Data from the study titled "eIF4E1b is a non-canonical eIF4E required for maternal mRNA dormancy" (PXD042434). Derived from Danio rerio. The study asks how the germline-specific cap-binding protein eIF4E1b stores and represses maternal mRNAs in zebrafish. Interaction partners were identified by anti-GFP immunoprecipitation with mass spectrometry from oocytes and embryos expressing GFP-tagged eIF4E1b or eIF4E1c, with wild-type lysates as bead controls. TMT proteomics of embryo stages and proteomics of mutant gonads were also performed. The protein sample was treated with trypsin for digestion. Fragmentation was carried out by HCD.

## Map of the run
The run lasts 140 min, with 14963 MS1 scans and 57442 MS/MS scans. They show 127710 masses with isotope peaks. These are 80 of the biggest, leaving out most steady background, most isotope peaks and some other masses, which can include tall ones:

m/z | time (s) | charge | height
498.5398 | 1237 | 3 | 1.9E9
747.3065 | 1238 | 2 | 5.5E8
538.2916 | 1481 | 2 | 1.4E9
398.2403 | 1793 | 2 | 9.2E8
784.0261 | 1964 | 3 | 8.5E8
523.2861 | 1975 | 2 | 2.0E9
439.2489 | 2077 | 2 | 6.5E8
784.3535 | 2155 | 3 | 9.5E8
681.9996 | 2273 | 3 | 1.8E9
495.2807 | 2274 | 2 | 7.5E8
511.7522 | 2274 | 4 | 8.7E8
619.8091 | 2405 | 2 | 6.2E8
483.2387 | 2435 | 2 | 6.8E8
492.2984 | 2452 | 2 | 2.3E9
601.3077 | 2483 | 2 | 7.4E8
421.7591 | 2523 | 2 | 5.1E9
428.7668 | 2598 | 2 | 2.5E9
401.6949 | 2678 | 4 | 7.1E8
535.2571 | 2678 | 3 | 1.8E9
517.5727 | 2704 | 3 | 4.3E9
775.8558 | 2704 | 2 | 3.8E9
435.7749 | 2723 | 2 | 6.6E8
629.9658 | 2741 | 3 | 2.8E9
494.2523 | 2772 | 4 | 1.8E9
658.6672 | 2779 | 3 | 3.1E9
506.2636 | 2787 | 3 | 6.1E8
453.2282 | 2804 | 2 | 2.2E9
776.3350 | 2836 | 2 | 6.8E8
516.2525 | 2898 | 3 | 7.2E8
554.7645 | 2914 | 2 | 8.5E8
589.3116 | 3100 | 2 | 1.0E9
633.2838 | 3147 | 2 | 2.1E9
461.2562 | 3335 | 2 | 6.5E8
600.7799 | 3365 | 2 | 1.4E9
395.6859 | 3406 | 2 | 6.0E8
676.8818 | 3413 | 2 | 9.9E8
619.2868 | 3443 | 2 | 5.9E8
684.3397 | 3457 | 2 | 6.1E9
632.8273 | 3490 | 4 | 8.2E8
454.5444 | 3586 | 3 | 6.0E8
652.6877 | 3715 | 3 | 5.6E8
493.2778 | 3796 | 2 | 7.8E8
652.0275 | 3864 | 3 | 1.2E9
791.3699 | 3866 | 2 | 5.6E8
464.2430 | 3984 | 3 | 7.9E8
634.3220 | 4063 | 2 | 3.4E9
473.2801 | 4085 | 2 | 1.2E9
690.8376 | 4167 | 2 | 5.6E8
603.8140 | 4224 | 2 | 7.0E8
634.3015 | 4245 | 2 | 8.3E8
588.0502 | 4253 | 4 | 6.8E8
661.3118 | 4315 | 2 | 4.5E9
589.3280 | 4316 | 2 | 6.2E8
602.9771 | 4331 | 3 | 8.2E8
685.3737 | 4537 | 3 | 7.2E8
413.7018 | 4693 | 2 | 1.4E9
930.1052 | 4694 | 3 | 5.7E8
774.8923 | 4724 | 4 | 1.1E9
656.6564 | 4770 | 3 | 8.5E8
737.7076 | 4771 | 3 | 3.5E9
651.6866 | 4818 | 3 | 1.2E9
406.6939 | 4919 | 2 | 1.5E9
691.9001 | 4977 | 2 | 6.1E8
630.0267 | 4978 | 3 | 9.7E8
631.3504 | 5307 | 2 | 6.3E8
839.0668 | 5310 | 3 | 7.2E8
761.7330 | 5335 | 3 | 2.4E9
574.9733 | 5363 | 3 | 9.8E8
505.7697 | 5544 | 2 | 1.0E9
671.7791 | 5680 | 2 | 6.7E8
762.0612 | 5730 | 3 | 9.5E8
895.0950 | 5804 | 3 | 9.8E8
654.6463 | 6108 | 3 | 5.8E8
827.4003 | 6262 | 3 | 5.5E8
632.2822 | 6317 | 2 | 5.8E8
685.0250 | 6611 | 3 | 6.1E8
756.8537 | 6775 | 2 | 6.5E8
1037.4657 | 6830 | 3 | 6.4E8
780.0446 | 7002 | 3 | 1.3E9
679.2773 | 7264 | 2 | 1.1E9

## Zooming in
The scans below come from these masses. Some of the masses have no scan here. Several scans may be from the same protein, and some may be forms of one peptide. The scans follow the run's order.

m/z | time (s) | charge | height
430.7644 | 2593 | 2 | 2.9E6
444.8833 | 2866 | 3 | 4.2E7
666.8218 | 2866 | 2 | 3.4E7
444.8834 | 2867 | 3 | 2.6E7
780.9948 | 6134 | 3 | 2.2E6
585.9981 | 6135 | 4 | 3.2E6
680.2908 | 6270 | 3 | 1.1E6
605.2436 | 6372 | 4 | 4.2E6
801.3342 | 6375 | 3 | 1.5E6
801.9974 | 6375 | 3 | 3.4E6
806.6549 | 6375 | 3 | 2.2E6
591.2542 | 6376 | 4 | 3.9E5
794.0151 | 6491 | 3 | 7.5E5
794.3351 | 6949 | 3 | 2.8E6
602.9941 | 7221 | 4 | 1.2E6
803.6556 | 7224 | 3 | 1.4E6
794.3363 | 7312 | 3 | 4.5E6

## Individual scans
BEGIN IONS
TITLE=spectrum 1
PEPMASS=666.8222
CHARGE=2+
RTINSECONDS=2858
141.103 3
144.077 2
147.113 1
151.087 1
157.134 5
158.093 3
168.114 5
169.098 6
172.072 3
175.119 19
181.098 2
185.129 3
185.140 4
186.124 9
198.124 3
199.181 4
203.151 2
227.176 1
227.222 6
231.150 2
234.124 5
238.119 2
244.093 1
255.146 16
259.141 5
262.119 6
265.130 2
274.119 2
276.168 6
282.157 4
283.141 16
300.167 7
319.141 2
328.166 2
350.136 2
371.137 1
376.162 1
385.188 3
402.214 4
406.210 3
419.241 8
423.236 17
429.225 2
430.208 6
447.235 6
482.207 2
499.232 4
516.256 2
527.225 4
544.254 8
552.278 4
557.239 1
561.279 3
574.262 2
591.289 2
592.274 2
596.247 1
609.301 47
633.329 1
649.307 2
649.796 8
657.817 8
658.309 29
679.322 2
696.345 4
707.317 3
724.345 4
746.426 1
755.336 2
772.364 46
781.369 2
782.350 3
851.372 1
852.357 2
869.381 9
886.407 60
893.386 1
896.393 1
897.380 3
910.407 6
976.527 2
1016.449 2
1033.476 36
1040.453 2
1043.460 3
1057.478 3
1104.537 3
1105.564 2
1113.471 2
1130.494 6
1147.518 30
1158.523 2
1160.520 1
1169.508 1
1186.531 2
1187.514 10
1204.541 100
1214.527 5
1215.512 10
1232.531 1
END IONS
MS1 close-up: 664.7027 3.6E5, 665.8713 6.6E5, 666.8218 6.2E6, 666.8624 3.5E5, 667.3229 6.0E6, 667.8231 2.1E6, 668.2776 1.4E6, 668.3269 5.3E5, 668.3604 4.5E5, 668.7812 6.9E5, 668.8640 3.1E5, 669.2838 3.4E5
Peaks accounted for: 175.119 [y1] | 276.168 [y2] | 423.236 [y3] | 552.278 [y4] | 609.301 [y5] | 772.364 [y6] | 886.407 [y7] | 1033.476 [y8] | 1147.518 [y9] | 574.262 [y9++] | 1204.541 [y10] | 186.124 [b2] | 300.167 [b3] | 447.235 [b4] | 561.279 [b5] | 724.345 [b6] | 781.369 [b7] | 910.407 [b8] | 1057.478 [b9] | 1158.523 [b10] | 158.093 [y1-NH3] | 259.141 [y2-NH3] | 406.210 [y3-NH3] | 591.289 [y5-H2O] | 592.274 [y5-NH3] | 755.336 [y6-NH3] | 869.381 [y7-NH3] | 1016.449 [y8-NH3] | 1130.494 [y9-NH3] | 1186.531 [y10-H2O] | 1187.514 [y10-NH3] | 168.114 [b2-H2O] | 169.098 [b2-NH3] | 282.157 [b3-H2O] | 283.141 [b3-NH3] | 429.225 [b4-H2O] | 430.208 [b4-NH3] | 544.254 [b5-NH3] | 707.317 [b6-NH3] | 893.386 [b8-NH3] | 1040.453 [b9-NH3] | 419.241 [a4] | 696.345 [a6] | 657.817 [parent-H2O++] | 658.309 [parent-NH3++] | 144.077 [int(GN-CO)] | 172.072 [int(GN)] | 234.124 [int(NF-CO)] | 262.119 [int(NF)] | 319.141 [int(GNF)] | 350.136 [int(YGE)] | 376.162 [int(NFN)] | 482.207 [int(FNYG)]
Peptide: KGNFNYGEFTR 99%
From: a variant or close relative of Uncharacterized protein isoform X1 (myl9a, A0AC58IJP4)

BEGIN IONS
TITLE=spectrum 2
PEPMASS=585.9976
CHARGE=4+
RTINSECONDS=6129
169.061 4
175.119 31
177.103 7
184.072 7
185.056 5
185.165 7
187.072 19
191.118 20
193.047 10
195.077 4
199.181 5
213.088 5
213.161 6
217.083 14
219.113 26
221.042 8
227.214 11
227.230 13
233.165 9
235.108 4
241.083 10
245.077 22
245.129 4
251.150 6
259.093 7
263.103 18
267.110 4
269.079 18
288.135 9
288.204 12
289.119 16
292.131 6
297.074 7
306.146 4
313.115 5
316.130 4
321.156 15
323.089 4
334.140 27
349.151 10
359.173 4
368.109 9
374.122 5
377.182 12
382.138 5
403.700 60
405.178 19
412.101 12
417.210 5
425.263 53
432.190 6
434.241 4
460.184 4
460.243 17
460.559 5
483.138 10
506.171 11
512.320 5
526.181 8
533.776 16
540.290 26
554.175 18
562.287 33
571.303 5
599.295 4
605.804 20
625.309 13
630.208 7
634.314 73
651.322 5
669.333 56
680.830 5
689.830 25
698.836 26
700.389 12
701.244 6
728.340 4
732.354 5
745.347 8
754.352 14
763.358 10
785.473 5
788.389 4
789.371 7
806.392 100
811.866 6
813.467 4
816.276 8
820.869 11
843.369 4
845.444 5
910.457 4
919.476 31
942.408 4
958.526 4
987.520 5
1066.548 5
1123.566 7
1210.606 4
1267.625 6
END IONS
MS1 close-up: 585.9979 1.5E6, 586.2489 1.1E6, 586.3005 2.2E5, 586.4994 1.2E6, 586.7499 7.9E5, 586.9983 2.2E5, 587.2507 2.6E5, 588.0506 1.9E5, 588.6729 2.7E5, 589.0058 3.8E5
Peaks accounted for: 175.119 [y1] | 288.204 [y2] | 425.263 [y3] | 540.290 [y4] | 669.333 [y5] | 806.392 [y6] | 403.700 [y6++] | 919.476 [y7] | 460.243 [y7++] | 1066.548 [y8] | 533.776 [y8++] | 1123.566 [y9] | 562.287 [y9++] | 1210.606 [y10] | 605.804 [y10++] | 1267.625 [y11] | 634.314 [y11++] | 698.836 [y12++] | 763.358 [y13++] | 820.869 [y14++] | 187.072 [b2] | 334.140 [b3] | 405.178 [b4] | 554.175 [b5] | 701.244 [b6] | 816.276 [b7] | 651.322 [y5-H2O] | 788.389 [y6-H2O] | 789.371 [y6-NH3] | 625.309 [y11-H2O++] | 689.830 [y12-H2O++] | 754.352 [y13-H2O++] | 811.866 [y14-H2O++] | 169.061 [b2-H2O] | 316.130 [b3-H2O] | 306.146 [a3] | 377.182 [a4] | 526.181 [a5] | 191.118 [int(AF-CO)] | 193.047 [int(AC[+45.9877]-CO)] | 217.083 [int(DE-CO)] | 219.113 [int(AF)] | 221.042 [int(AC[+45.9877])] | 235.108 [int(FD-CO)] | 241.083 [int(EE-H2O)] | 245.077 [int(DE)] | 251.150 [int(IH)] | 259.093 [int(EE)] | 263.103 [int(FD)] | 267.110 [int(HE)] | 269.079 [int(C[+45.9877]F-CO)] | 292.131 [int(SGF)] | 297.074 [int(C[+45.9877]F)] | 349.151 [int(GSGF)] | 368.109 [int(FAC[+45.9877])] | 374.122 [int(DEE)] | 382.138 [int(HED)] | 412.101 [int(C[+45.9877]FD)] | 483.138 [int(AC[+45.9877]FD)]
Peptide: N[+0.9840]AFAC[+45.9877]FDEEGSGFIHEDHLR 90%
From: a variant or close relative of Uncharacterized protein isoform X1 (myl9a, A0AC58IJP4)

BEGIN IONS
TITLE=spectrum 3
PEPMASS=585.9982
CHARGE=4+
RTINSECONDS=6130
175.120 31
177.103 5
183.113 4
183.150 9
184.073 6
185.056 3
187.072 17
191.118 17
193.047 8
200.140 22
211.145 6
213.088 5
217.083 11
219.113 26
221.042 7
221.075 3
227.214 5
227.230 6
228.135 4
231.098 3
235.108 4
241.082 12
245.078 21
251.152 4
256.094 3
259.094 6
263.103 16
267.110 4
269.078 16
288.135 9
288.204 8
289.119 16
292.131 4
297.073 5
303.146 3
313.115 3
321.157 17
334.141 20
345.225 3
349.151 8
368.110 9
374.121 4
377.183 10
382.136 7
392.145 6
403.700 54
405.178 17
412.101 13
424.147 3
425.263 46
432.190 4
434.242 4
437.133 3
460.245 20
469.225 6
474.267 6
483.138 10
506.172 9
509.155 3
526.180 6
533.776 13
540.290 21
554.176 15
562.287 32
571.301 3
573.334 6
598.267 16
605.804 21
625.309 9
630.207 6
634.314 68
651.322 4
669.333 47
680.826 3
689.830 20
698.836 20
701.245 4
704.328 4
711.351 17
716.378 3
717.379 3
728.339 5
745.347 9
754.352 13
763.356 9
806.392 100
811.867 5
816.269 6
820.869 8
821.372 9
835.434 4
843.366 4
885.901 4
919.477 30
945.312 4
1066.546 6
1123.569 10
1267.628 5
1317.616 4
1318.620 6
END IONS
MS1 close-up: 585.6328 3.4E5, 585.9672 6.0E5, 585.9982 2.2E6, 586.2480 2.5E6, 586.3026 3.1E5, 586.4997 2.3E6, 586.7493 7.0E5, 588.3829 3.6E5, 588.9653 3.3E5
The same precursor as scan 2 and at about the same time. Recurring here: that scan's y9, y9++, y10++, y11, y11++, y12++, y13++ and y14++.
Peaks accounted for: 175.120 [y1] | 288.204 [y2] | 425.263 [y3] | 540.290 [y4] | 669.333 [y5] | 806.392 [y6] | 403.700 [y6++] | 919.477 [y7] | 460.245 [y7++] | 1066.546 [y8] | 533.776 [y8++] | 1123.569 [y9] | 562.287 [y9++] | 605.804 [y10++] | 1267.628 [y11] | 634.314 [y11++] | 698.836 [y12++] | 763.356 [y13++] | 820.869 [y14++] | 187.072 [b2] | 334.141 [b3] | 405.178 [b4] | 554.176 [b5] | 701.245 [b6] | 816.269 [b7] | 945.312 [b8] | 651.322 [y5-H2O] | 625.309 [y11-H2O++] | 689.830 [y12-H2O++] | 754.352 [y13-H2O++] | 811.867 [y14-H2O++] | 377.183 [a4] | 526.180 [a5] | 191.118 [int(AF-CO)] | 193.047 [int(AC[+45.9877]-CO)] | 217.083 [int(DE-CO)] | 219.113 [int(AF)] | 221.042 [int(AC[+45.9877])] | 231.098 [int(EE-CO)] | 235.108 [int(FD-CO)] | 241.082 [int(EE-H2O)] | 245.078 [int(DE)] | 251.152 [int(IH)] | 259.094 [int(EE)] | 263.103 [int(FD)] | 267.110 [int(HE)] | 269.078 [int(C[+45.9877]F-CO)] | 292.131 [int(SGF)] | 297.073 [int(C[+45.9877]F)] | 349.151 [int(GSGF)] | 368.110 [int(FAC[+45.9877])] | 374.121 [int(DEE)] | 382.136 [int(HED)] | 392.145 [int(FDE)] | 412.101 [int(C[+45.9877]FD)] | 483.138 [int(AC[+45.9877]FD)] | 821.372 [y14++ 13C]
Peptide: N[+0.9840]AFAC[+45.9877]FDEEGSGFIHEDHLR 90%
From: a variant or close relative of Uncharacterized protein isoform X1 (myl9a, A0AC58IJP4)

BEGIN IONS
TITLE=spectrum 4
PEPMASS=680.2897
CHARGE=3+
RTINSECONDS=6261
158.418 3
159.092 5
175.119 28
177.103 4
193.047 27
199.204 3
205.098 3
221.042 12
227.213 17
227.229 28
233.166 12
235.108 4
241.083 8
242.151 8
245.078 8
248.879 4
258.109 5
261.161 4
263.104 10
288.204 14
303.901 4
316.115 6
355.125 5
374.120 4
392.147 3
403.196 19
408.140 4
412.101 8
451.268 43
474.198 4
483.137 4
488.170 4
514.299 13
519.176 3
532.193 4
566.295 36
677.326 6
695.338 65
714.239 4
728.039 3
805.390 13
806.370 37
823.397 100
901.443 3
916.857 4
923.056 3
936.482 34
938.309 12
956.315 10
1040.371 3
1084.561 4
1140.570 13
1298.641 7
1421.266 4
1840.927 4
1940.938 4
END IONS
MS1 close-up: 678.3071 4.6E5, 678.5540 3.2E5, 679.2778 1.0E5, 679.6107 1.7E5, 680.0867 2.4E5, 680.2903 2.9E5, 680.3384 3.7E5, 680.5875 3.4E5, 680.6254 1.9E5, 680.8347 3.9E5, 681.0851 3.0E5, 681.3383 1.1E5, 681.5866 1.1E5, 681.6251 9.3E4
Peaks accounted for: 175.119 [y1] | 288.204 [y2] | 451.268 [y3] | 566.295 [y4] | 695.338 [y5] | 823.397 [y6] | 936.482 [y7] | 1140.570 [y9] | 1298.641 [y11] | 221.042 [b2] | 483.137 [b4] | 956.315 [b9] | 677.326 [y5-H2O] | 805.390 [y6-H2O] | 806.370 [y6-NH3] | 403.196 [y6-H2O++] | 938.309 [b9-H2O] | 193.047 [a2] | 177.103 [int(GF-CO)] | 205.098 [int(GF)] | 233.166 [int(FI-CO)] | 235.108 [int(FD-CO)] | 242.151 [int(IQ)] | 245.078 [int(DE)] | 258.109 [int(QE)] | 261.161 [int(FI)] | 263.104 [int(FD)] | 316.115 [int(EEG)] | 374.120 [int(DEE)] | 392.147 [int(FDE)] | 408.140 [int(EDY)] | 412.101 [int(C[+45.9877]FD)]
Peptide: AC[+45.9877]FDEEGTGFIQEDYLR 90%
From: a variant or close relative of Uncharacterized protein isoform X1 (myl9a, A0AC58IJP4)

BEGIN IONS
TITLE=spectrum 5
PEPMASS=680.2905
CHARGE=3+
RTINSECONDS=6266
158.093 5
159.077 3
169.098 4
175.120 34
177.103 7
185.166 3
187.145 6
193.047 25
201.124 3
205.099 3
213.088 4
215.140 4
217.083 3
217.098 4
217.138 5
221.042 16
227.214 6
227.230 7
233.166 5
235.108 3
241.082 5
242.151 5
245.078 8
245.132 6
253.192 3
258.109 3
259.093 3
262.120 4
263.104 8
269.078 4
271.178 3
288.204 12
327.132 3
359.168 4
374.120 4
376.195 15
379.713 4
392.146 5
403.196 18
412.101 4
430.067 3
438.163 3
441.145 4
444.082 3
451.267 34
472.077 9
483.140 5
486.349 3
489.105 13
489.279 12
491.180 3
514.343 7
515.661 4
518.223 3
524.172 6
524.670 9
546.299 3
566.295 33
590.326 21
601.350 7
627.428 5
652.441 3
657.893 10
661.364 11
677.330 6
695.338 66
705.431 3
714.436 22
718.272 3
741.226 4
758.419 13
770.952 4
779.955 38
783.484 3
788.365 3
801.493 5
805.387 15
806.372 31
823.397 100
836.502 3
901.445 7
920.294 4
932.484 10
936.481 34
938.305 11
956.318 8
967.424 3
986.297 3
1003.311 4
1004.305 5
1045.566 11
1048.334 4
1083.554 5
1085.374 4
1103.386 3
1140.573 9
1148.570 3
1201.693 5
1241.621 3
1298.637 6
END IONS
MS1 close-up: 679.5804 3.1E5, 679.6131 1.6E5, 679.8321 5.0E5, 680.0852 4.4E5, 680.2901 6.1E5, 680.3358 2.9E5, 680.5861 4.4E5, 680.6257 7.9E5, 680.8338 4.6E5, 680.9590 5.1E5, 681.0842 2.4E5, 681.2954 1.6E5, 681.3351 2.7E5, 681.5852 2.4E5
Same precursor as scan 4 and at about the same time. Shared peaks include that scan's y2, y3, y4, y5, y6, y7, y9 and y11.
Peaks accounted for: 175.120 [y1] | 288.204 [y2] | 451.267 [y3] | 566.295 [y4] | 695.338 [y5] | 823.397 [y6] | 936.481 [y7] | 1083.554 [y8] | 1140.573 [y9] | 1241.621 [y10] | 1298.637 [y11] | 221.042 [b2] | 483.140 [b4] | 741.226 [b6] | 956.318 [b9] | 1103.386 [b10] | 158.093 [y1-NH3] | 271.178 [y2-NH3] | 677.330 [y5-H2O] | 805.387 [y6-H2O] | 806.372 [y6-NH3] | 403.196 [y6-H2O++] | 938.305 [b9-H2O] | 1085.374 [b10-H2O] | 193.047 [a2] | 159.077 [int(GT)] | 177.103 [int(GF-CO)] | 205.099 [int(GF)] | 217.083 [int(DE-CO)] | 235.108 [int(FD-CO)] | 241.082 [int(EE-H2O)] | 242.151 [int(IQ)] | 245.078 [int(DE)] | 258.109 [int(QE)] | 259.093 [int(EE)] | 263.104 [int(FD)] | 374.120 [int(DEE)] | 392.146 [int(FDE)] | 412.101 [int(C[+45.9877]FD)]
Peptide: AC[+45.9877]FDEEGTGFIQEDYLR 90%
From: a variant or close relative of Uncharacterized protein isoform X1 (myl9a, A0AC58IJP4)

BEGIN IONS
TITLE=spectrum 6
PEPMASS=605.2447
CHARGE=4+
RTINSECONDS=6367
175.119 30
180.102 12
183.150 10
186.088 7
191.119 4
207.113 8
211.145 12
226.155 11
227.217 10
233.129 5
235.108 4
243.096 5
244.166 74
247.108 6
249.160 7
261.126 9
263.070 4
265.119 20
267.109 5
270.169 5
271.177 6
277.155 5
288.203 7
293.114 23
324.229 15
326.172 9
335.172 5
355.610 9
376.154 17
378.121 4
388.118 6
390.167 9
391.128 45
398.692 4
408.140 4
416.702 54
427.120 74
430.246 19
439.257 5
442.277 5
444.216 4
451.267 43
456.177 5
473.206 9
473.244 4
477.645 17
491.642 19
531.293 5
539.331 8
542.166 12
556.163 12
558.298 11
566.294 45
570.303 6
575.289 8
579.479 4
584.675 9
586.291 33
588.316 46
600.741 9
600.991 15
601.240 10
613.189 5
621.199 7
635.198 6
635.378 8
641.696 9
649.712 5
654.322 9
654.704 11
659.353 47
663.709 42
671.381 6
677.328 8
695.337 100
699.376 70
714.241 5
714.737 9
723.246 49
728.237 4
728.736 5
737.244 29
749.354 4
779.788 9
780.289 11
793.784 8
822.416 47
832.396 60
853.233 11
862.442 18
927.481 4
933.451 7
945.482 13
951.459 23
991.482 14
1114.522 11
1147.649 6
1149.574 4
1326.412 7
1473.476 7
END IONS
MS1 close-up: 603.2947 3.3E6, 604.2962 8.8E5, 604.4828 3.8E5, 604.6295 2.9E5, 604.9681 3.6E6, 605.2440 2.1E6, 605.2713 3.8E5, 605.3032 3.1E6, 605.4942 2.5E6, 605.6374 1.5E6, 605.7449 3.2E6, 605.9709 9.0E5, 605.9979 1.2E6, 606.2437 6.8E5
Peaks accounted for: 175.119 [y1] | 288.203 [y2] | 451.267 [y3] | 566.294 [y4] | 695.337 [y5] | 832.396 [y6] | 416.702 [y6++] | 945.482 [y7] | 473.244 [y7++] | 1149.574 [y9] | 575.289 [y9++] | 654.322 [y11++] | 186.088 [b2] | 853.233 [b7] | 1326.412 [b12] | 1473.476 [b13] | 271.177 [y2-NH3] | 677.328 [y5-H2O] | 600.741 [parent-H2O++++] | 600.991 [parent-NH3++++] | 408.140 [int(EDY)] | 601.240 [parent-NH3++++ 13C]
Peptide: NAFAC[Methylthio]FDEEGTGFIHEDYLR with a calcium ion in place of two protons (+37.947 Da) (unlocalised) 40%
From: a variant or close relative of Uncharacterized protein isoform X1 (myl9a, A0AC58IJP4), if the peptide is right

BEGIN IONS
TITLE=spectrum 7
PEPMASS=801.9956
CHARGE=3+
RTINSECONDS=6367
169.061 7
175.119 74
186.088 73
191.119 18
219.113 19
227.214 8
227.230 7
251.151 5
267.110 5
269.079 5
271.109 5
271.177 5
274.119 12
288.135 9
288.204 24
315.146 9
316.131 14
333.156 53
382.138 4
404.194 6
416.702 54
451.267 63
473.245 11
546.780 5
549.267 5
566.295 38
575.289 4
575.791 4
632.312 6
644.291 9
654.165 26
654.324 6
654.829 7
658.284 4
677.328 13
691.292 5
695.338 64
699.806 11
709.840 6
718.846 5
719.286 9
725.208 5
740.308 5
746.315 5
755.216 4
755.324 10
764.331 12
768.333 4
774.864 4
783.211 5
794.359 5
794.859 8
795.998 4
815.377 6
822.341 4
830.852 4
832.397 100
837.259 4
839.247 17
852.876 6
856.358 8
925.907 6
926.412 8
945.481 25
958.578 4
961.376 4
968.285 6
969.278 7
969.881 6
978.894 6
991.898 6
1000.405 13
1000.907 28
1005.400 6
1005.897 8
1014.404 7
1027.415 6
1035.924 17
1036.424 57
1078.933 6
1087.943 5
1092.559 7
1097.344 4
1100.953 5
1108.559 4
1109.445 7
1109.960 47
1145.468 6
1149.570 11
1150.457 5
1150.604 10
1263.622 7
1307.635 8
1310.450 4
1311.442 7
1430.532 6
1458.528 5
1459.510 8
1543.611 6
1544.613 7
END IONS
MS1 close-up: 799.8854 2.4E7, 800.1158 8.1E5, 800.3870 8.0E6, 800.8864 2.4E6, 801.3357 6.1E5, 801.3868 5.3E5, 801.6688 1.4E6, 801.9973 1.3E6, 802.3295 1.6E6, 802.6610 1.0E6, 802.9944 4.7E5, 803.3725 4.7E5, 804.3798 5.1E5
Peaks accounted for: 175.119 [y1] | 288.204 [y2] | 451.267 [y3] | 566.295 [y4] | 695.338 [y5] | 832.397 [y6] | 416.702 [y6++] | 945.481 [y7] | 473.245 [y7++] | 1092.559 [y8] | 546.780 [y8++] | 1149.570 [y9] | 575.289 [y9++] | 1307.635 [y11] | 654.324 [y11++] | 718.846 [y12++] | 1145.468 [y19++] | 186.088 [b2] | 333.156 [b3] | 404.194 [b4] | 839.247 [b7] | 968.285 [b8] | 271.177 [y2-NH3] | 549.267 [y4-NH3] | 677.328 [y5-H2O] | 815.377 [y6-NH3] | 709.840 [y12-H2O++] | 1027.415 [y17-H2O++] | 169.061 [b2-NH3] | 315.146 [b3-H2O] | 316.131 [b3-NH3] | 795.998 [parent-H2O+++] | 191.119 [int(AF-CO)] | 219.113 [int(AF)] | 251.151 [int(IH)] | 267.110 [int(HE)] | 382.138 [int(HED)] | 575.791 [y9++ 13C] | 654.829 [y11++ 13C]
Peptide: NAFAC[Methylthio]FDEEGTGFIHEDYLR, carrying an aluminium ion in place of three protons (+23.958 Da) at an undetermined site 40%
From: a variant or close relative of Uncharacterized protein isoform X1 (myl9a, A0AC58IJP4), if the peptide is right

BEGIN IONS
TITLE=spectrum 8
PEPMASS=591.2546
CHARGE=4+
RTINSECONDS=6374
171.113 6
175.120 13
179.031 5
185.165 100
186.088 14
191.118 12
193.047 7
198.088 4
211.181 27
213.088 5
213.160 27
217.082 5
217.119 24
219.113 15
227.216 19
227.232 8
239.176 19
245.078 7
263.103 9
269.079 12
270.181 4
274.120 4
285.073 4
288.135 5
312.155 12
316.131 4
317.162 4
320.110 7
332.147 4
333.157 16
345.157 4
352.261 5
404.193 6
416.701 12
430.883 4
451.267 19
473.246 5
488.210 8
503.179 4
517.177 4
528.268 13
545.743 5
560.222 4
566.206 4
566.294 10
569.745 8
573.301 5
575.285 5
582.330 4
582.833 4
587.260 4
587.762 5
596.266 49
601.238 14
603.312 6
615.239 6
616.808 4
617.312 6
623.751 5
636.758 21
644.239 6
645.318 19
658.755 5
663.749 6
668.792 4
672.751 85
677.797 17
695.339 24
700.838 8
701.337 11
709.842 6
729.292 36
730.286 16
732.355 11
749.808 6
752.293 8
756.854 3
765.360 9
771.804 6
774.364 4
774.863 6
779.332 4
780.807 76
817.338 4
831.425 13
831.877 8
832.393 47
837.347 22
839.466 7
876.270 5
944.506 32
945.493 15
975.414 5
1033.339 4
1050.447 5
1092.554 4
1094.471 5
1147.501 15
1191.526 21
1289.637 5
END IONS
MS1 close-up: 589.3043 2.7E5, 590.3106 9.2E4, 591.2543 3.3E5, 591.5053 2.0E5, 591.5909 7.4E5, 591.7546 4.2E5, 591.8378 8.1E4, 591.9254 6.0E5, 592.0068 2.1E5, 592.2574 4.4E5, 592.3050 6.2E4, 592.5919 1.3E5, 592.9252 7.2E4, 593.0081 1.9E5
Peaks accounted for: 175.120 [y1] | 451.267 [y3] | 566.294 [y4] | 695.339 [y5] | 832.393 [y6] | 416.701 [y6++] | 945.493 [y7] | 473.246 [y7++] | 1092.554 [y8] | 575.285 [y9++] | 616.808 [y10++] | 1289.637 [y11] | 645.318 [y11++] | 709.842 [y12++] | 774.364 [y13++] | 831.877 [y14++] | 186.088 [b2] | 333.157 [b3] | 404.193 [b4] | 700.838 [y12-H2O++] | 765.360 [y13-H2O++] | 316.131 [b3-NH3] | 198.088 [int(GT[-18.0106]G)] | 288.135 [int(T[-18.0106]GF)] | 345.157 [int(GT[-18.0106]GF)] | 701.337 [y12-H2O++ 13C] | 774.863 [y13++ 13C]
Peptide: NAFAC[+45.9877]FDEEGT[-18.0106]GFIHEDYLR 40%
From: a variant or close relative of Uncharacterized protein isoform X1 (myl9a, A0AC58IJP4), if the peptide is right

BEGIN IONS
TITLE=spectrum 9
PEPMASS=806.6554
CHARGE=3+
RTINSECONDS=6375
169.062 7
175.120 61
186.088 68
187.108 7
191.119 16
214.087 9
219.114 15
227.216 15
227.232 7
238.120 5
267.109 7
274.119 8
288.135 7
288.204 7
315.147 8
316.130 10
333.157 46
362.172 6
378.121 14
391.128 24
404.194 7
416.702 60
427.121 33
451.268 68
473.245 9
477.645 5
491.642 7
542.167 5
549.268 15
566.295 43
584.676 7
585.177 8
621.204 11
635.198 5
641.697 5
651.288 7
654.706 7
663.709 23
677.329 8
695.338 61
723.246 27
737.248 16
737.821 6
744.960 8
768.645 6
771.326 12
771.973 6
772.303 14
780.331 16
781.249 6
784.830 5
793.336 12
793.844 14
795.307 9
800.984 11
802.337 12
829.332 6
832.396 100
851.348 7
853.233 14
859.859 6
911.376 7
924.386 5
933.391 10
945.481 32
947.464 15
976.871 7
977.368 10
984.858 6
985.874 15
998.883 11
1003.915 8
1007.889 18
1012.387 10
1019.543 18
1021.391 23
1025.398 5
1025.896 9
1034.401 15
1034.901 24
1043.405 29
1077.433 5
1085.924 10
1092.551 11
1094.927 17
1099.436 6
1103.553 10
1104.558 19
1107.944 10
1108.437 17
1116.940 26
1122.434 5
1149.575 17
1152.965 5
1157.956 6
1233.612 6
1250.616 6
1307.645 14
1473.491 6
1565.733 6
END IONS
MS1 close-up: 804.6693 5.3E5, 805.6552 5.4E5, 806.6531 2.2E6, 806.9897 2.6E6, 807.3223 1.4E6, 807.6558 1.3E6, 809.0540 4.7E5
Peaks accounted for: 175.120 [y1] | 288.204 [y2] | 451.268 [y3] | 566.295 [y4] | 695.338 [y5] | 832.396 [y6] | 416.702 [y6++] | 945.481 [y7] | 473.245 [y7++] | 1092.551 [y8] | 1149.575 [y9] | 1250.616 [y10] | 1307.645 [y11] | 1565.733 [y13] | 859.859 [y14++] | 933.391 [y15++] | 1007.889 [y16++] | 1043.405 [y17++] | 1116.940 [y18++] | 744.960 [y18+++] | 768.645 [y19+++] | 186.088 [b2] | 333.157 [b3] | 404.194 [b4] | 853.233 [b7] | 1473.491 [b13] | 1122.434 [b19++] | 549.268 [y4-NH3] | 677.329 [y5-H2O] | 851.348 [y14-NH3++] | 924.386 [y15-H2O++] | 998.883 [y16-H2O++] | 1034.401 [y17-H2O++] | 1034.901 [y17-NH3++] | 1107.944 [y18-H2O++] | 1108.437 [y18-NH3++] | 169.062 [b2-NH3] | 315.147 [b3-H2O] | 316.130 [b3-NH3] | 800.984 [parent-NH3+++] | 191.119 [int(AF-CO)] | 219.114 [int(AF)] | 267.109 [int(HE)]
Peptide: NAFAC[Methylthio]FDEEGTGFIHEDYLR with a calcium ion in place of two protons (+37.947 Da); the site is not settled 40%
From: a variant or close relative of Uncharacterized protein isoform X1 (myl9a, A0AC58IJP4), if the peptide is right

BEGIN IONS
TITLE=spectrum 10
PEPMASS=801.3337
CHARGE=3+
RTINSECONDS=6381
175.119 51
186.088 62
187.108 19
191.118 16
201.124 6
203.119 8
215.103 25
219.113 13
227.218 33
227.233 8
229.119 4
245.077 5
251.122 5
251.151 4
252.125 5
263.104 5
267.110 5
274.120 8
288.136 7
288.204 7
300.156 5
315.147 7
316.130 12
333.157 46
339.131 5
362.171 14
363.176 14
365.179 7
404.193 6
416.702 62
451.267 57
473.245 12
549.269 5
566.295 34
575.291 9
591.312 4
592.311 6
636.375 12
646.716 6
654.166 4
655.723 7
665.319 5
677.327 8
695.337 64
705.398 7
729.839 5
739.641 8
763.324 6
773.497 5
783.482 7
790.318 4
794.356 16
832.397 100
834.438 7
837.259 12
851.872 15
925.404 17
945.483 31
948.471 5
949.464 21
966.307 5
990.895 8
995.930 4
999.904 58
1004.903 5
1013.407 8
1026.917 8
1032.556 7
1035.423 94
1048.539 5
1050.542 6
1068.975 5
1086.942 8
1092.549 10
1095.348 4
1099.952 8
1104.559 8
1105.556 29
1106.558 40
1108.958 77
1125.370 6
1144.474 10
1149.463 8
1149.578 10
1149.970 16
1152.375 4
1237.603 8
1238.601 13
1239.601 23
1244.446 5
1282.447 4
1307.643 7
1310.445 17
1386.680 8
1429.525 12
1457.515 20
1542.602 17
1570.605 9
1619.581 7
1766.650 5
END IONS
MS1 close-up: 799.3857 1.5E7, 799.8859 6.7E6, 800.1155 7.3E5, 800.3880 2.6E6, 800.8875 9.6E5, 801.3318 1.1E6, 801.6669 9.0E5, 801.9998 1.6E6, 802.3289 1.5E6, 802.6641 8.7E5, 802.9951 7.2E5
Peaks accounted for: 175.119 [y1] | 288.204 [y2] | 451.267 [y3] | 566.295 [y4] | 695.337 [y5] | 832.397 [y6] | 416.702 [y6++] | 945.483 [y7] | 473.245 [y7++] | 1092.549 [y8] | 1149.578 [y9] | 575.291 [y9++] | 1307.643 [y11] | 851.872 [y14++] | 925.404 [y15++] | 999.904 [y16++] | 1035.423 [y17++] | 1108.958 [y18++] | 739.641 [y18+++] | 1144.474 [y19++] | 763.324 [y19+++] | 186.088 [b2] | 333.157 [b3] | 404.193 [b4] | 966.307 [b8] | 1095.348 [b9] | 1152.375 [b10] | 1310.445 [b12] | 1457.515 [b13] | 1570.605 [b14] | 549.269 [y4-NH3] | 677.327 [y5-H2O] | 990.895 [y16-H2O++] | 1026.917 [y17-NH3++] | 1099.952 [y18-H2O++] | 315.147 [b3-H2O] | 316.130 [b3-NH3] | 1282.447 [a12] | 1429.525 [a13] | 1542.602 [a14] | 191.118 [int(AF-CO)] | 219.113 [int(AF)] | 245.077 [int(ED)] | 251.151 [int(IH)] | 267.110 [int(HE)]
Peptide: NAFAC[Methylthio]FDEEGTGFIHEDYLR with a sodium ion in place of a proton (+21.982 Da) (unlocalised) 40%
From: a variant or close relative of Uncharacterized protein isoform X1 (myl9a, A0AC58IJP4), if the peptide is right

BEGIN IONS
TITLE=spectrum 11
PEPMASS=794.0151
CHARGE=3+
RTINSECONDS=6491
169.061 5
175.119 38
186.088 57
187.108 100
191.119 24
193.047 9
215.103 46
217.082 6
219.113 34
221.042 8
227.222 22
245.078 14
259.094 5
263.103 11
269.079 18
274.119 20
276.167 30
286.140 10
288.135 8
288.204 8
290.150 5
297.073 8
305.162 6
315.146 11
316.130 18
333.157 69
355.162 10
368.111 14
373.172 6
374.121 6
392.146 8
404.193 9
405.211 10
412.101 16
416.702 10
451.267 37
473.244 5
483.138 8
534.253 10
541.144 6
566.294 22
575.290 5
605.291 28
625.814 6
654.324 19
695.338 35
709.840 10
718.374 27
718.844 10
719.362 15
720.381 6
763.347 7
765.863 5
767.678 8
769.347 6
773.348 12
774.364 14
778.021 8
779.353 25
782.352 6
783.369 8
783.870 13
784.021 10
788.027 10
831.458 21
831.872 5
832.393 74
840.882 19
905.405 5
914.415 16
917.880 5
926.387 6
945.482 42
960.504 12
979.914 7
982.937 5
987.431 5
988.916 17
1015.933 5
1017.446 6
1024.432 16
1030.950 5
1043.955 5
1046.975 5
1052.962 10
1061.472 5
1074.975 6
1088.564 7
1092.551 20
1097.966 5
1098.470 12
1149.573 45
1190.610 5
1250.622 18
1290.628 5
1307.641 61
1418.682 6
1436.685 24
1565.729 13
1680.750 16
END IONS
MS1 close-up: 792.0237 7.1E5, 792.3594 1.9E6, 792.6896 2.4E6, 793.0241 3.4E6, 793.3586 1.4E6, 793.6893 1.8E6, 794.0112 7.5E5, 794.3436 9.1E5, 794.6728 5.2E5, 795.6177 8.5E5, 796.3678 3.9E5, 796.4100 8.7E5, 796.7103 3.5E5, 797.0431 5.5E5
Peaks accounted for: 175.119 [y1] | 288.204 [y2] | 451.267 [y3] | 566.294 [y4] | 695.338 [y5] | 832.393 [y6] | 416.702 [y6++] | 945.482 [y7] | 473.244 [y7++] | 1092.551 [y8] | 1149.573 [y9] | 575.290 [y9++] | 1250.622 [y10] | 625.814 [y10++] | 1307.641 [y11] | 654.324 [y11++] | 1436.685 [y12] | 718.844 [y12++] | 1565.729 [y13] | 783.369 [y13++] | 1680.750 [y14] | 840.882 [y14++] | 914.415 [y15++] | 988.916 [y16++] | 1024.432 [y17++] | 1097.966 [y18++] | 186.088 [b2] | 333.157 [b3] | 404.193 [b4] | 1418.682 [y12-H2O] | 709.840 [y12-H2O++] | 774.364 [y13-H2O++] | 831.872 [y14-H2O++] | 905.405 [y15-H2O++] | 979.914 [y16-H2O++] | 169.061 [b2-NH3] | 315.146 [b3-H2O] | 316.130 [b3-NH3] | 305.162 [a3] | 191.119 [int(AF-CO)] | 193.047 [int(AC[+45.9877]-CO)] | 217.082 [int(DE-CO)] | 219.113 [int(AF)] | 221.042 [int(AC[+45.9877])] | 245.078 [int(DE)] | 259.094 [int(EE)] | 263.103 [int(FD)] | 269.079 [int(C[+45.9877]F-CO)] | 290.150 [int(AFA)] | 297.073 [int(C[+45.9877]F)] | 368.111 [int(FAC[+45.9877])] | 374.121 [int(DEE)] | 392.146 [int(FDE)] | 412.101 [int(C[+45.9877]FD)] | 483.138 [int(AC[+45.9877]FD)] | 541.144 [int(C[+45.9877]FDE)] | 783.870 [y13++ 13C] | 1098.470 [y18++ 13C]
Peptide: NAFAC[+45.9877]FDEEGTGFIHEDYLR 90%
From: a variant or close relative of Uncharacterized protein isoform X1 (myl9a, A0AC58IJP4)

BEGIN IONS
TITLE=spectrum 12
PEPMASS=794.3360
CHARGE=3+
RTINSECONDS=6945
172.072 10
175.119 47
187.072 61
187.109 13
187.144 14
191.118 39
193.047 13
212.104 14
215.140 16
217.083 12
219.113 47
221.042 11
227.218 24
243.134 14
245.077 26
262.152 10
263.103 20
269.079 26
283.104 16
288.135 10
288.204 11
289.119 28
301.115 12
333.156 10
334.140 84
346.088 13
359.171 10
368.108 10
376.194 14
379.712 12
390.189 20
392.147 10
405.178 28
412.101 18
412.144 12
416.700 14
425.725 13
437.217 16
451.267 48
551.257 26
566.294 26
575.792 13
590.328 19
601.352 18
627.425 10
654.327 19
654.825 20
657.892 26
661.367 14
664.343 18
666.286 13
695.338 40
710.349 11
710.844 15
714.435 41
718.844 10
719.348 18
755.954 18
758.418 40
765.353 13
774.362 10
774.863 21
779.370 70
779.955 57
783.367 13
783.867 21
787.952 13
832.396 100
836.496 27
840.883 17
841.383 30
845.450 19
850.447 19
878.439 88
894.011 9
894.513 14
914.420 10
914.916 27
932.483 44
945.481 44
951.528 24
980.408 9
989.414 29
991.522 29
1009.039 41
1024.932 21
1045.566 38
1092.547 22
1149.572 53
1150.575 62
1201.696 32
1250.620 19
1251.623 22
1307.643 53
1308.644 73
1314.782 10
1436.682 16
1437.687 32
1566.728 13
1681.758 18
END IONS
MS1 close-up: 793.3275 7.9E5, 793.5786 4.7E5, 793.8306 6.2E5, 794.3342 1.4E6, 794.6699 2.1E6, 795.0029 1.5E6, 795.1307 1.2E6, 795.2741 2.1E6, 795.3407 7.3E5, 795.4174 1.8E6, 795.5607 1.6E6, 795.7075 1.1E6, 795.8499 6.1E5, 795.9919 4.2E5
Against scan 11, the neutral mass is about 0.96 Da heavier. Recurring here: that scan's y10, y11, y11++, y12, y12++, y13++, y14++ and y15++.
Peaks accounted for: 175.119 [y1] | 288.204 [y2] | 451.267 [y3] | 566.294 [y4] | 695.338 [y5] | 832.396 [y6] | 416.700 [y6++] | 945.481 [y7] | 1092.547 [y8] | 1149.572 [y9] | 1250.620 [y10] | 1307.643 [y11] | 654.327 [y11++] | 1436.682 [y12] | 718.844 [y12++] | 783.367 [y13++] | 840.883 [y14++] | 914.420 [y15++] | 187.072 [b2] | 334.140 [b3] | 405.178 [b4] | 774.362 [y13-H2O++] | 980.408 [y16-NH3++] | 368.108 [int(FAC[+45.9877])] | 392.147 [int(FDE)] | 412.101 [int(C[+45.9877]FD)] | 654.825 [y11++ 13C] | 783.867 [y13++ 13C] | 841.383 [y14++ 13C] | 1150.575 [y9 13C] | 1251.623 [y10 13C] | 1308.644 [y11 13C]
Peptide: N[+0.9840]AFAC[+45.9877]FDEEGTGFIHEDYLR 85%
From: a variant or close relative of Uncharacterized protein isoform X1 (myl9a, A0AC58IJP4)

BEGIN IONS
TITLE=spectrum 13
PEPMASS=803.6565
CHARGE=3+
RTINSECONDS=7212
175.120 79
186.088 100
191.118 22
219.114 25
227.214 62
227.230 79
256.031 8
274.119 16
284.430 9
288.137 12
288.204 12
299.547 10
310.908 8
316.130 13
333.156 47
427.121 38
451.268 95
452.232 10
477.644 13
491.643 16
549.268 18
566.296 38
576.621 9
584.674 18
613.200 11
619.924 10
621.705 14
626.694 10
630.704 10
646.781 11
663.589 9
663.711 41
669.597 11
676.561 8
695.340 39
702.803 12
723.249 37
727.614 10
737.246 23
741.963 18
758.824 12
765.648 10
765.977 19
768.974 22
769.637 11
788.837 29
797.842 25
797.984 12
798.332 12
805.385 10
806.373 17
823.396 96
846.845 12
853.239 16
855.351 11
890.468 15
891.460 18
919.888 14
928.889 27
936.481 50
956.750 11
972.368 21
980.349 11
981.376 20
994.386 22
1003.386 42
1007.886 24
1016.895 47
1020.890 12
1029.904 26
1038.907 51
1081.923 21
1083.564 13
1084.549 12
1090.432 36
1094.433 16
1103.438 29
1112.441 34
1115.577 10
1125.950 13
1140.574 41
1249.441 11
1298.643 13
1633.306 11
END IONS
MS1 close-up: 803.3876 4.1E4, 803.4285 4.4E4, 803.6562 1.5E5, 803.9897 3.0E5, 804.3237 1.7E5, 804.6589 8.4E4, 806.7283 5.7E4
Peaks accounted for: 175.120 [y1] | 288.204 [y2] | 451.268 [y3] | 566.296 [y4] | 695.340 [y5] | 823.396 [y6] | 936.481 [y7] | 1140.574 [y9] | 1298.643 [y11] | 855.351 [y14++] | 928.889 [y15++] | 1003.386 [y16++] | 1038.907 [y17++] | 1112.441 [y18++] | 741.963 [y18+++] | 765.648 [y19+++] | 186.088 [b2] | 333.156 [b3] | 853.239 [b7] | 549.268 [y4-NH3] | 805.385 [y6-H2O] | 806.373 [y6-NH3] | 846.845 [y14-NH3++] | 919.888 [y15-H2O++] | 994.386 [y16-H2O++] | 1029.904 [y17-H2O++] | 1103.438 [y18-H2O++] | 316.130 [b3-NH3] | 797.984 [parent-NH3+++] | 191.118 [int(AF-CO)] | 219.114 [int(AF)] | 765.977 [y19+++ 13C]
Peptide: NAFAC[Methylthio]FDEEGTGFIQEDYLR with a calcium ion in place of two protons (+37.947 Da) (unlocalised) 40%
From: a variant or close relative of Uncharacterized protein isoform X1 (myl9a, A0AC58IJP4), if the peptide is right

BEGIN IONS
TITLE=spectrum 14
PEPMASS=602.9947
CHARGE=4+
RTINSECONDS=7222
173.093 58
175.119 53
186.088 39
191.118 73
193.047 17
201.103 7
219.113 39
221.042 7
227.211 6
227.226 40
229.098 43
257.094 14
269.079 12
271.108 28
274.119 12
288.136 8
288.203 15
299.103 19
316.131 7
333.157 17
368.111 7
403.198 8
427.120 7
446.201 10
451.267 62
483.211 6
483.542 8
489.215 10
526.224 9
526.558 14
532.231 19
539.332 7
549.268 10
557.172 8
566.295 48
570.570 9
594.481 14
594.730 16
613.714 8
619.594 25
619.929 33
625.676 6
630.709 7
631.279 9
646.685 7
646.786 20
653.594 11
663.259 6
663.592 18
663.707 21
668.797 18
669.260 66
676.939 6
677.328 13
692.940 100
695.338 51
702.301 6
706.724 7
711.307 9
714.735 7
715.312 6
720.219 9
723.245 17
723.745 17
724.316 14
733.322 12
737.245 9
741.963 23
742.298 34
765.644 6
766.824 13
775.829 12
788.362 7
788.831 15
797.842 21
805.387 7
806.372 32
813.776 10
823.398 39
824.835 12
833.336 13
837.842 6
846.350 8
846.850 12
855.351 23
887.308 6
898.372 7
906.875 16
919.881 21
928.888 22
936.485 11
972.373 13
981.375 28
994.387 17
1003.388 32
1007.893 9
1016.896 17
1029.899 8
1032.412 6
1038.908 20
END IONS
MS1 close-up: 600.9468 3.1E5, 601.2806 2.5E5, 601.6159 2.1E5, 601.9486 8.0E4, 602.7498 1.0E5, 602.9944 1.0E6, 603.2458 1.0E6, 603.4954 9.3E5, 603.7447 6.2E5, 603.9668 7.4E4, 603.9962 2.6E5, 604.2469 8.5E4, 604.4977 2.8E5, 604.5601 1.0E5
Peaks accounted for: 175.119 [y1] | 288.203 [y2] | 451.267 [y3] | 566.295 [y4] | 695.338 [y5] | 823.398 [y6] | 936.485 [y7] | 733.322 [y12++] | 797.842 [y13++] | 855.351 [y14++] | 928.888 [y15++] | 1003.388 [y16++] | 1038.908 [y17++] | 186.088 [b2] | 333.157 [b3] | 549.268 [y4-NH3] | 677.328 [y5-H2O] | 805.387 [y6-H2O] | 806.372 [y6-NH3] | 403.198 [y6-H2O++] | 724.316 [y12-H2O++] | 788.831 [y13-H2O++] | 846.350 [y14-H2O++] | 919.881 [y15-H2O++] | 994.387 [y16-H2O++] | 1029.899 [y17-H2O++] | 316.131 [b3-NH3] | 368.111 [int(FAC[+45.9877])] | 846.850 [y14-H2O++ 13C]
Peptide: NAFAC[Methylthio]FDEEGTGFIQEDYLR with a calcium ion in place of two protons (+37.947 Da); the site is not settled 40%
From: a variant or close relative of Uncharacterized protein isoform X1 (myl9a, A0AC58IJP4), if the peptide is right

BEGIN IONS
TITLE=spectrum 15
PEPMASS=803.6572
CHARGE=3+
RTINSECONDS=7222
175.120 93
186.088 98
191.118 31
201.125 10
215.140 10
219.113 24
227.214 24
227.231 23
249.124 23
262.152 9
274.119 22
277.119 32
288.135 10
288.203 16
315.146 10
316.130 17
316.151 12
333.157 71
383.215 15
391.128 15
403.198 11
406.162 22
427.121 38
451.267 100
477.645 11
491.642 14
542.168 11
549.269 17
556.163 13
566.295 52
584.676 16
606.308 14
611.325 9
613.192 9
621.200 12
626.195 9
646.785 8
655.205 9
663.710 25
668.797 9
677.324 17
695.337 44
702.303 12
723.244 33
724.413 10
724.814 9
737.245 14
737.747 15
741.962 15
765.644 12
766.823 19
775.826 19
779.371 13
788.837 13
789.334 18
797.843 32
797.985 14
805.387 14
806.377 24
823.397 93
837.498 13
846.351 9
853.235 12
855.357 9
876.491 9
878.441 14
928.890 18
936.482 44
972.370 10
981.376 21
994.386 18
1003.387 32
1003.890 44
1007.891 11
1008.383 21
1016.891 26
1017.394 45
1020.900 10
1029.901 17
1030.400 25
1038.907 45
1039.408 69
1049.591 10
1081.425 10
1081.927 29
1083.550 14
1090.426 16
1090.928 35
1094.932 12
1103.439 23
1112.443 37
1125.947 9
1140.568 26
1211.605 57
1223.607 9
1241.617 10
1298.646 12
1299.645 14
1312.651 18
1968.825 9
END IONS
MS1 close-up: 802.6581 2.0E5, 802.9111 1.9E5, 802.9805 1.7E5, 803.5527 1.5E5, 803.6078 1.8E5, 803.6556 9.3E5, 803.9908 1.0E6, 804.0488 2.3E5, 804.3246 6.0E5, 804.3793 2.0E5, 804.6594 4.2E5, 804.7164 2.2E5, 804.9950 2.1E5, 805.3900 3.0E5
Peaks accounted for: 175.120 [y1] | 288.203 [y2] | 451.267 [y3] | 566.295 [y4] | 695.337 [y5] | 823.397 [y6] | 936.482 [y7] | 1083.550 [y8] | 1140.568 [y9] | 1241.617 [y10] | 1298.646 [y11] | 855.357 [y14++] | 928.890 [y15++] | 1003.387 [y16++] | 1038.907 [y17++] | 1112.443 [y18++] | 741.962 [y18+++] | 765.644 [y19+++] | 186.088 [b2] | 333.157 [b3] | 853.235 [b7] | 549.269 [y4-NH3] | 677.324 [y5-H2O] | 805.387 [y6-H2O] | 806.377 [y6-NH3] | 403.198 [y6-H2O++] | 1223.607 [y10-H2O] | 846.351 [y14-H2O++] | 994.386 [y16-H2O++] | 1029.901 [y17-H2O++] | 1030.400 [y17-NH3++] | 1103.439 [y18-H2O++] | 315.146 [b3-H2O] | 316.130 [b3-NH3] | 797.985 [parent-NH3+++] | 191.118 [int(AF-CO)] | 219.113 [int(AF)] | 1003.890 [y16++ 13C] | 1039.408 [y17++ 13C] | 1299.645 [y11 13C]
Peptide: NAFAC[Methylthio]FDEEGTGFIQEDYLR and a calcium ion in place of two protons (+37.947 Da), position not fixed by the fragments 40%
From: a variant or close relative of Uncharacterized protein isoform X1 (myl9a, A0AC58IJP4), if the peptide is right

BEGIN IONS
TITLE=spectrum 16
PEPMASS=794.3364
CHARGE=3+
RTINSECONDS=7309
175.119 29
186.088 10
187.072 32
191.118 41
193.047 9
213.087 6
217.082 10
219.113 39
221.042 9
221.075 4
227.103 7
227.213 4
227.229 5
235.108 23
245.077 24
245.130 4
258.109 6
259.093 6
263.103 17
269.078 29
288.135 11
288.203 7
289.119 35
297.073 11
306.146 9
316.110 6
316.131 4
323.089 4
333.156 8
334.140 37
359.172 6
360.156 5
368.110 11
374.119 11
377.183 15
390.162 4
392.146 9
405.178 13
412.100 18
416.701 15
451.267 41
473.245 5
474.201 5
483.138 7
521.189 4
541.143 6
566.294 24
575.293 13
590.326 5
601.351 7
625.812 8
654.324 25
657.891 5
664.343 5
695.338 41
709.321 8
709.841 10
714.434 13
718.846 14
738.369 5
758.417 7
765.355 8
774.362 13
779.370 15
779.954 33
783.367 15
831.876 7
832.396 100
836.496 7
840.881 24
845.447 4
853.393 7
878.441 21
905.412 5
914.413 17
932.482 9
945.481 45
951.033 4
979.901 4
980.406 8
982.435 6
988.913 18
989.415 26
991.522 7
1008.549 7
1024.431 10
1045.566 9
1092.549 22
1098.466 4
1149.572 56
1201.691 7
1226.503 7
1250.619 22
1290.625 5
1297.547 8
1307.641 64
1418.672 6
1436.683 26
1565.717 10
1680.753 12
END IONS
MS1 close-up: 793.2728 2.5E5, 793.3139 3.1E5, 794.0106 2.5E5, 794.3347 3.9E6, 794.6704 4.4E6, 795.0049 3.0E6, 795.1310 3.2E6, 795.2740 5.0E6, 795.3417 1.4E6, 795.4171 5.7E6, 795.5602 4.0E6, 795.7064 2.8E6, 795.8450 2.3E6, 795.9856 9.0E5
Same precursor as scan 12, but 6 min later. Recurring here: scan 12's y10, y11, y11++, y12, y12++, y13++, y14++ and y15++.
Peaks accounted for: 175.119 [y1] | 288.203 [y2] | 451.267 [y3] | 566.294 [y4] | 695.338 [y5] | 832.396 [y6] | 416.701 [y6++] | 945.481 [y7] | 473.245 [y7++] | 1092.549 [y8] | 1149.572 [y9] | 575.293 [y9++] | 1250.619 [y10] | 625.812 [y10++] | 1307.641 [y11] | 654.324 [y11++] | 1436.683 [y12] | 718.846 [y12++] | 1565.717 [y13] | 783.367 [y13++] | 1680.753 [y14] | 840.881 [y14++] | 914.413 [y15++] | 988.913 [y16++] | 1024.431 [y17++] | 187.072 [b2] | 334.140 [b3] | 405.178 [b4] | 1290.625 [y11-NH3] | 1418.672 [y12-H2O] | 709.841 [y12-H2O++] | 774.362 [y13-H2O++] | 831.876 [y14-H2O++] | 905.412 [y15-H2O++] | 979.901 [y16-H2O++] | 980.406 [y16-NH3++] | 316.131 [b3-H2O] | 306.146 [a3] | 377.183 [a4] | 191.118 [int(AF-CO)] | 193.047 [int(AC[+45.9877]-CO)] | 217.082 [int(DE-CO)] | 219.113 [int(AF)] | 221.042 [int(AC[+45.9877])] | 235.108 [int(FD-CO)] | 245.077 [int(DE)] | 259.093 [int(EE)] | 263.103 [int(FD)] | 269.078 [int(C[+45.9877]F-CO)] | 297.073 [int(C[+45.9877]F)] | 368.110 [int(FAC[+45.9877])] | 374.119 [int(DEE)] | 392.146 [int(FDE)] | 412.100 [int(C[+45.9877]FD)] | 483.138 [int(AC[+45.9877]FD)] | 521.189 [int(FDEE)] | 541.143 [int(C[+45.9877]FDE)] | 989.415 [y16++ 13C]
Peptide: N[+0.9840]AFAC[+45.9877]FDEEGTGFIHEDYLR 85%
From: a variant or close relative of Uncharacterized protein isoform X1 (myl9a, A0AC58IJP4)

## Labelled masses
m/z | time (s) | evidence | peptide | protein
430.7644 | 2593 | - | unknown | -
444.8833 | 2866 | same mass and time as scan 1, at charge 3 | KGNFNYGEFTR | a variant or close relative of myl9a
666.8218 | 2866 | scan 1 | KGNFNYGEFTR | a variant or close relative of myl9a
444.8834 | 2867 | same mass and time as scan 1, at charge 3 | KGNFNYGEFTR | a variant or close relative of myl9a
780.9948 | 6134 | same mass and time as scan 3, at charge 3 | N[+0.9840]AFAC[+45.9877]FDEEGSGFIHEDHLR | a variant or close relative of myl9a
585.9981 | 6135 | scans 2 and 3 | N[+0.9840]AFAC[+45.9877]FDEEGSGFIHEDHLR | a variant or close relative of myl9a
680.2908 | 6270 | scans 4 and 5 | AC[+45.9877]FDEEGTGFIQEDYLR | a variant or close relative of myl9a
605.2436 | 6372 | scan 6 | NAFAC[Methylthio]FDEEGTGFIHEDYLR, carrying a calcium ion in place of two protons (+37.947 Da) at an undetermined site (only a guess) | a variant or close relative of myl9a, if the peptide is right
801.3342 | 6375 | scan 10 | NAFAC[Methylthio]FDEEGTGFIHEDYLR and a sodium ion in place of a proton (+21.982 Da), position not fixed by the fragments (only a guess) | a variant or close relative of myl9a, if the peptide is right
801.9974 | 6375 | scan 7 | NAFAC[Methylthio]FDEEGTGFIHEDYLR with an aluminium ion in place of three protons (+23.958 Da); the site is not settled (only a guess) | a variant or close relative of myl9a, if the peptide is right
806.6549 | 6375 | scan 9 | NAFAC[Methylthio]FDEEGTGFIHEDYLR and a calcium ion in place of two protons (+37.947 Da), position not fixed by the fragments (only a guess) | a variant or close relative of myl9a, if the peptide is right
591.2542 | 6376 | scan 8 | NAFAC[+45.9877]FDEEGT[-18.0106]GFIHEDYLR (only a guess) | a variant or close relative of myl9a, if the peptide is right
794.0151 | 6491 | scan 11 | NAFAC[+45.9877]FDEEGTGFIHEDYLR | a variant or close relative of myl9a
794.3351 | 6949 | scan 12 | N[+0.9840]AFAC[+45.9877]FDEEGTGFIHEDYLR | a variant or close relative of myl9a
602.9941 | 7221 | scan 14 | NAFAC[Methylthio]FDEEGTGFIQEDYLR, carrying a calcium ion in place of two protons (+37.947 Da) at an undetermined site (only a guess) | a variant or close relative of myl9a, if the peptide is right
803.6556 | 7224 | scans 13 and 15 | NAFAC[Methylthio]FDEEGTGFIQEDYLR with a calcium ion in place of two protons (+37.947 Da) (unlocalised) (only a guess) | a variant or close relative of myl9a, if the peptide is right
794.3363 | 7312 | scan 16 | N[+0.9840]AFAC[+45.9877]FDEEGTGFIHEDYLR | a variant or close relative of myl9a

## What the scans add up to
- Scans 1, 2, 3, 4, 5, 11, 12 and 16: 4 peptides of Uncharacterized protein isoform X1 (myl9a, A0AC58IJP4) or of its close relatives. Scans 6, 7, 8, 9, 10, 13, 14 and 15 may belong here too.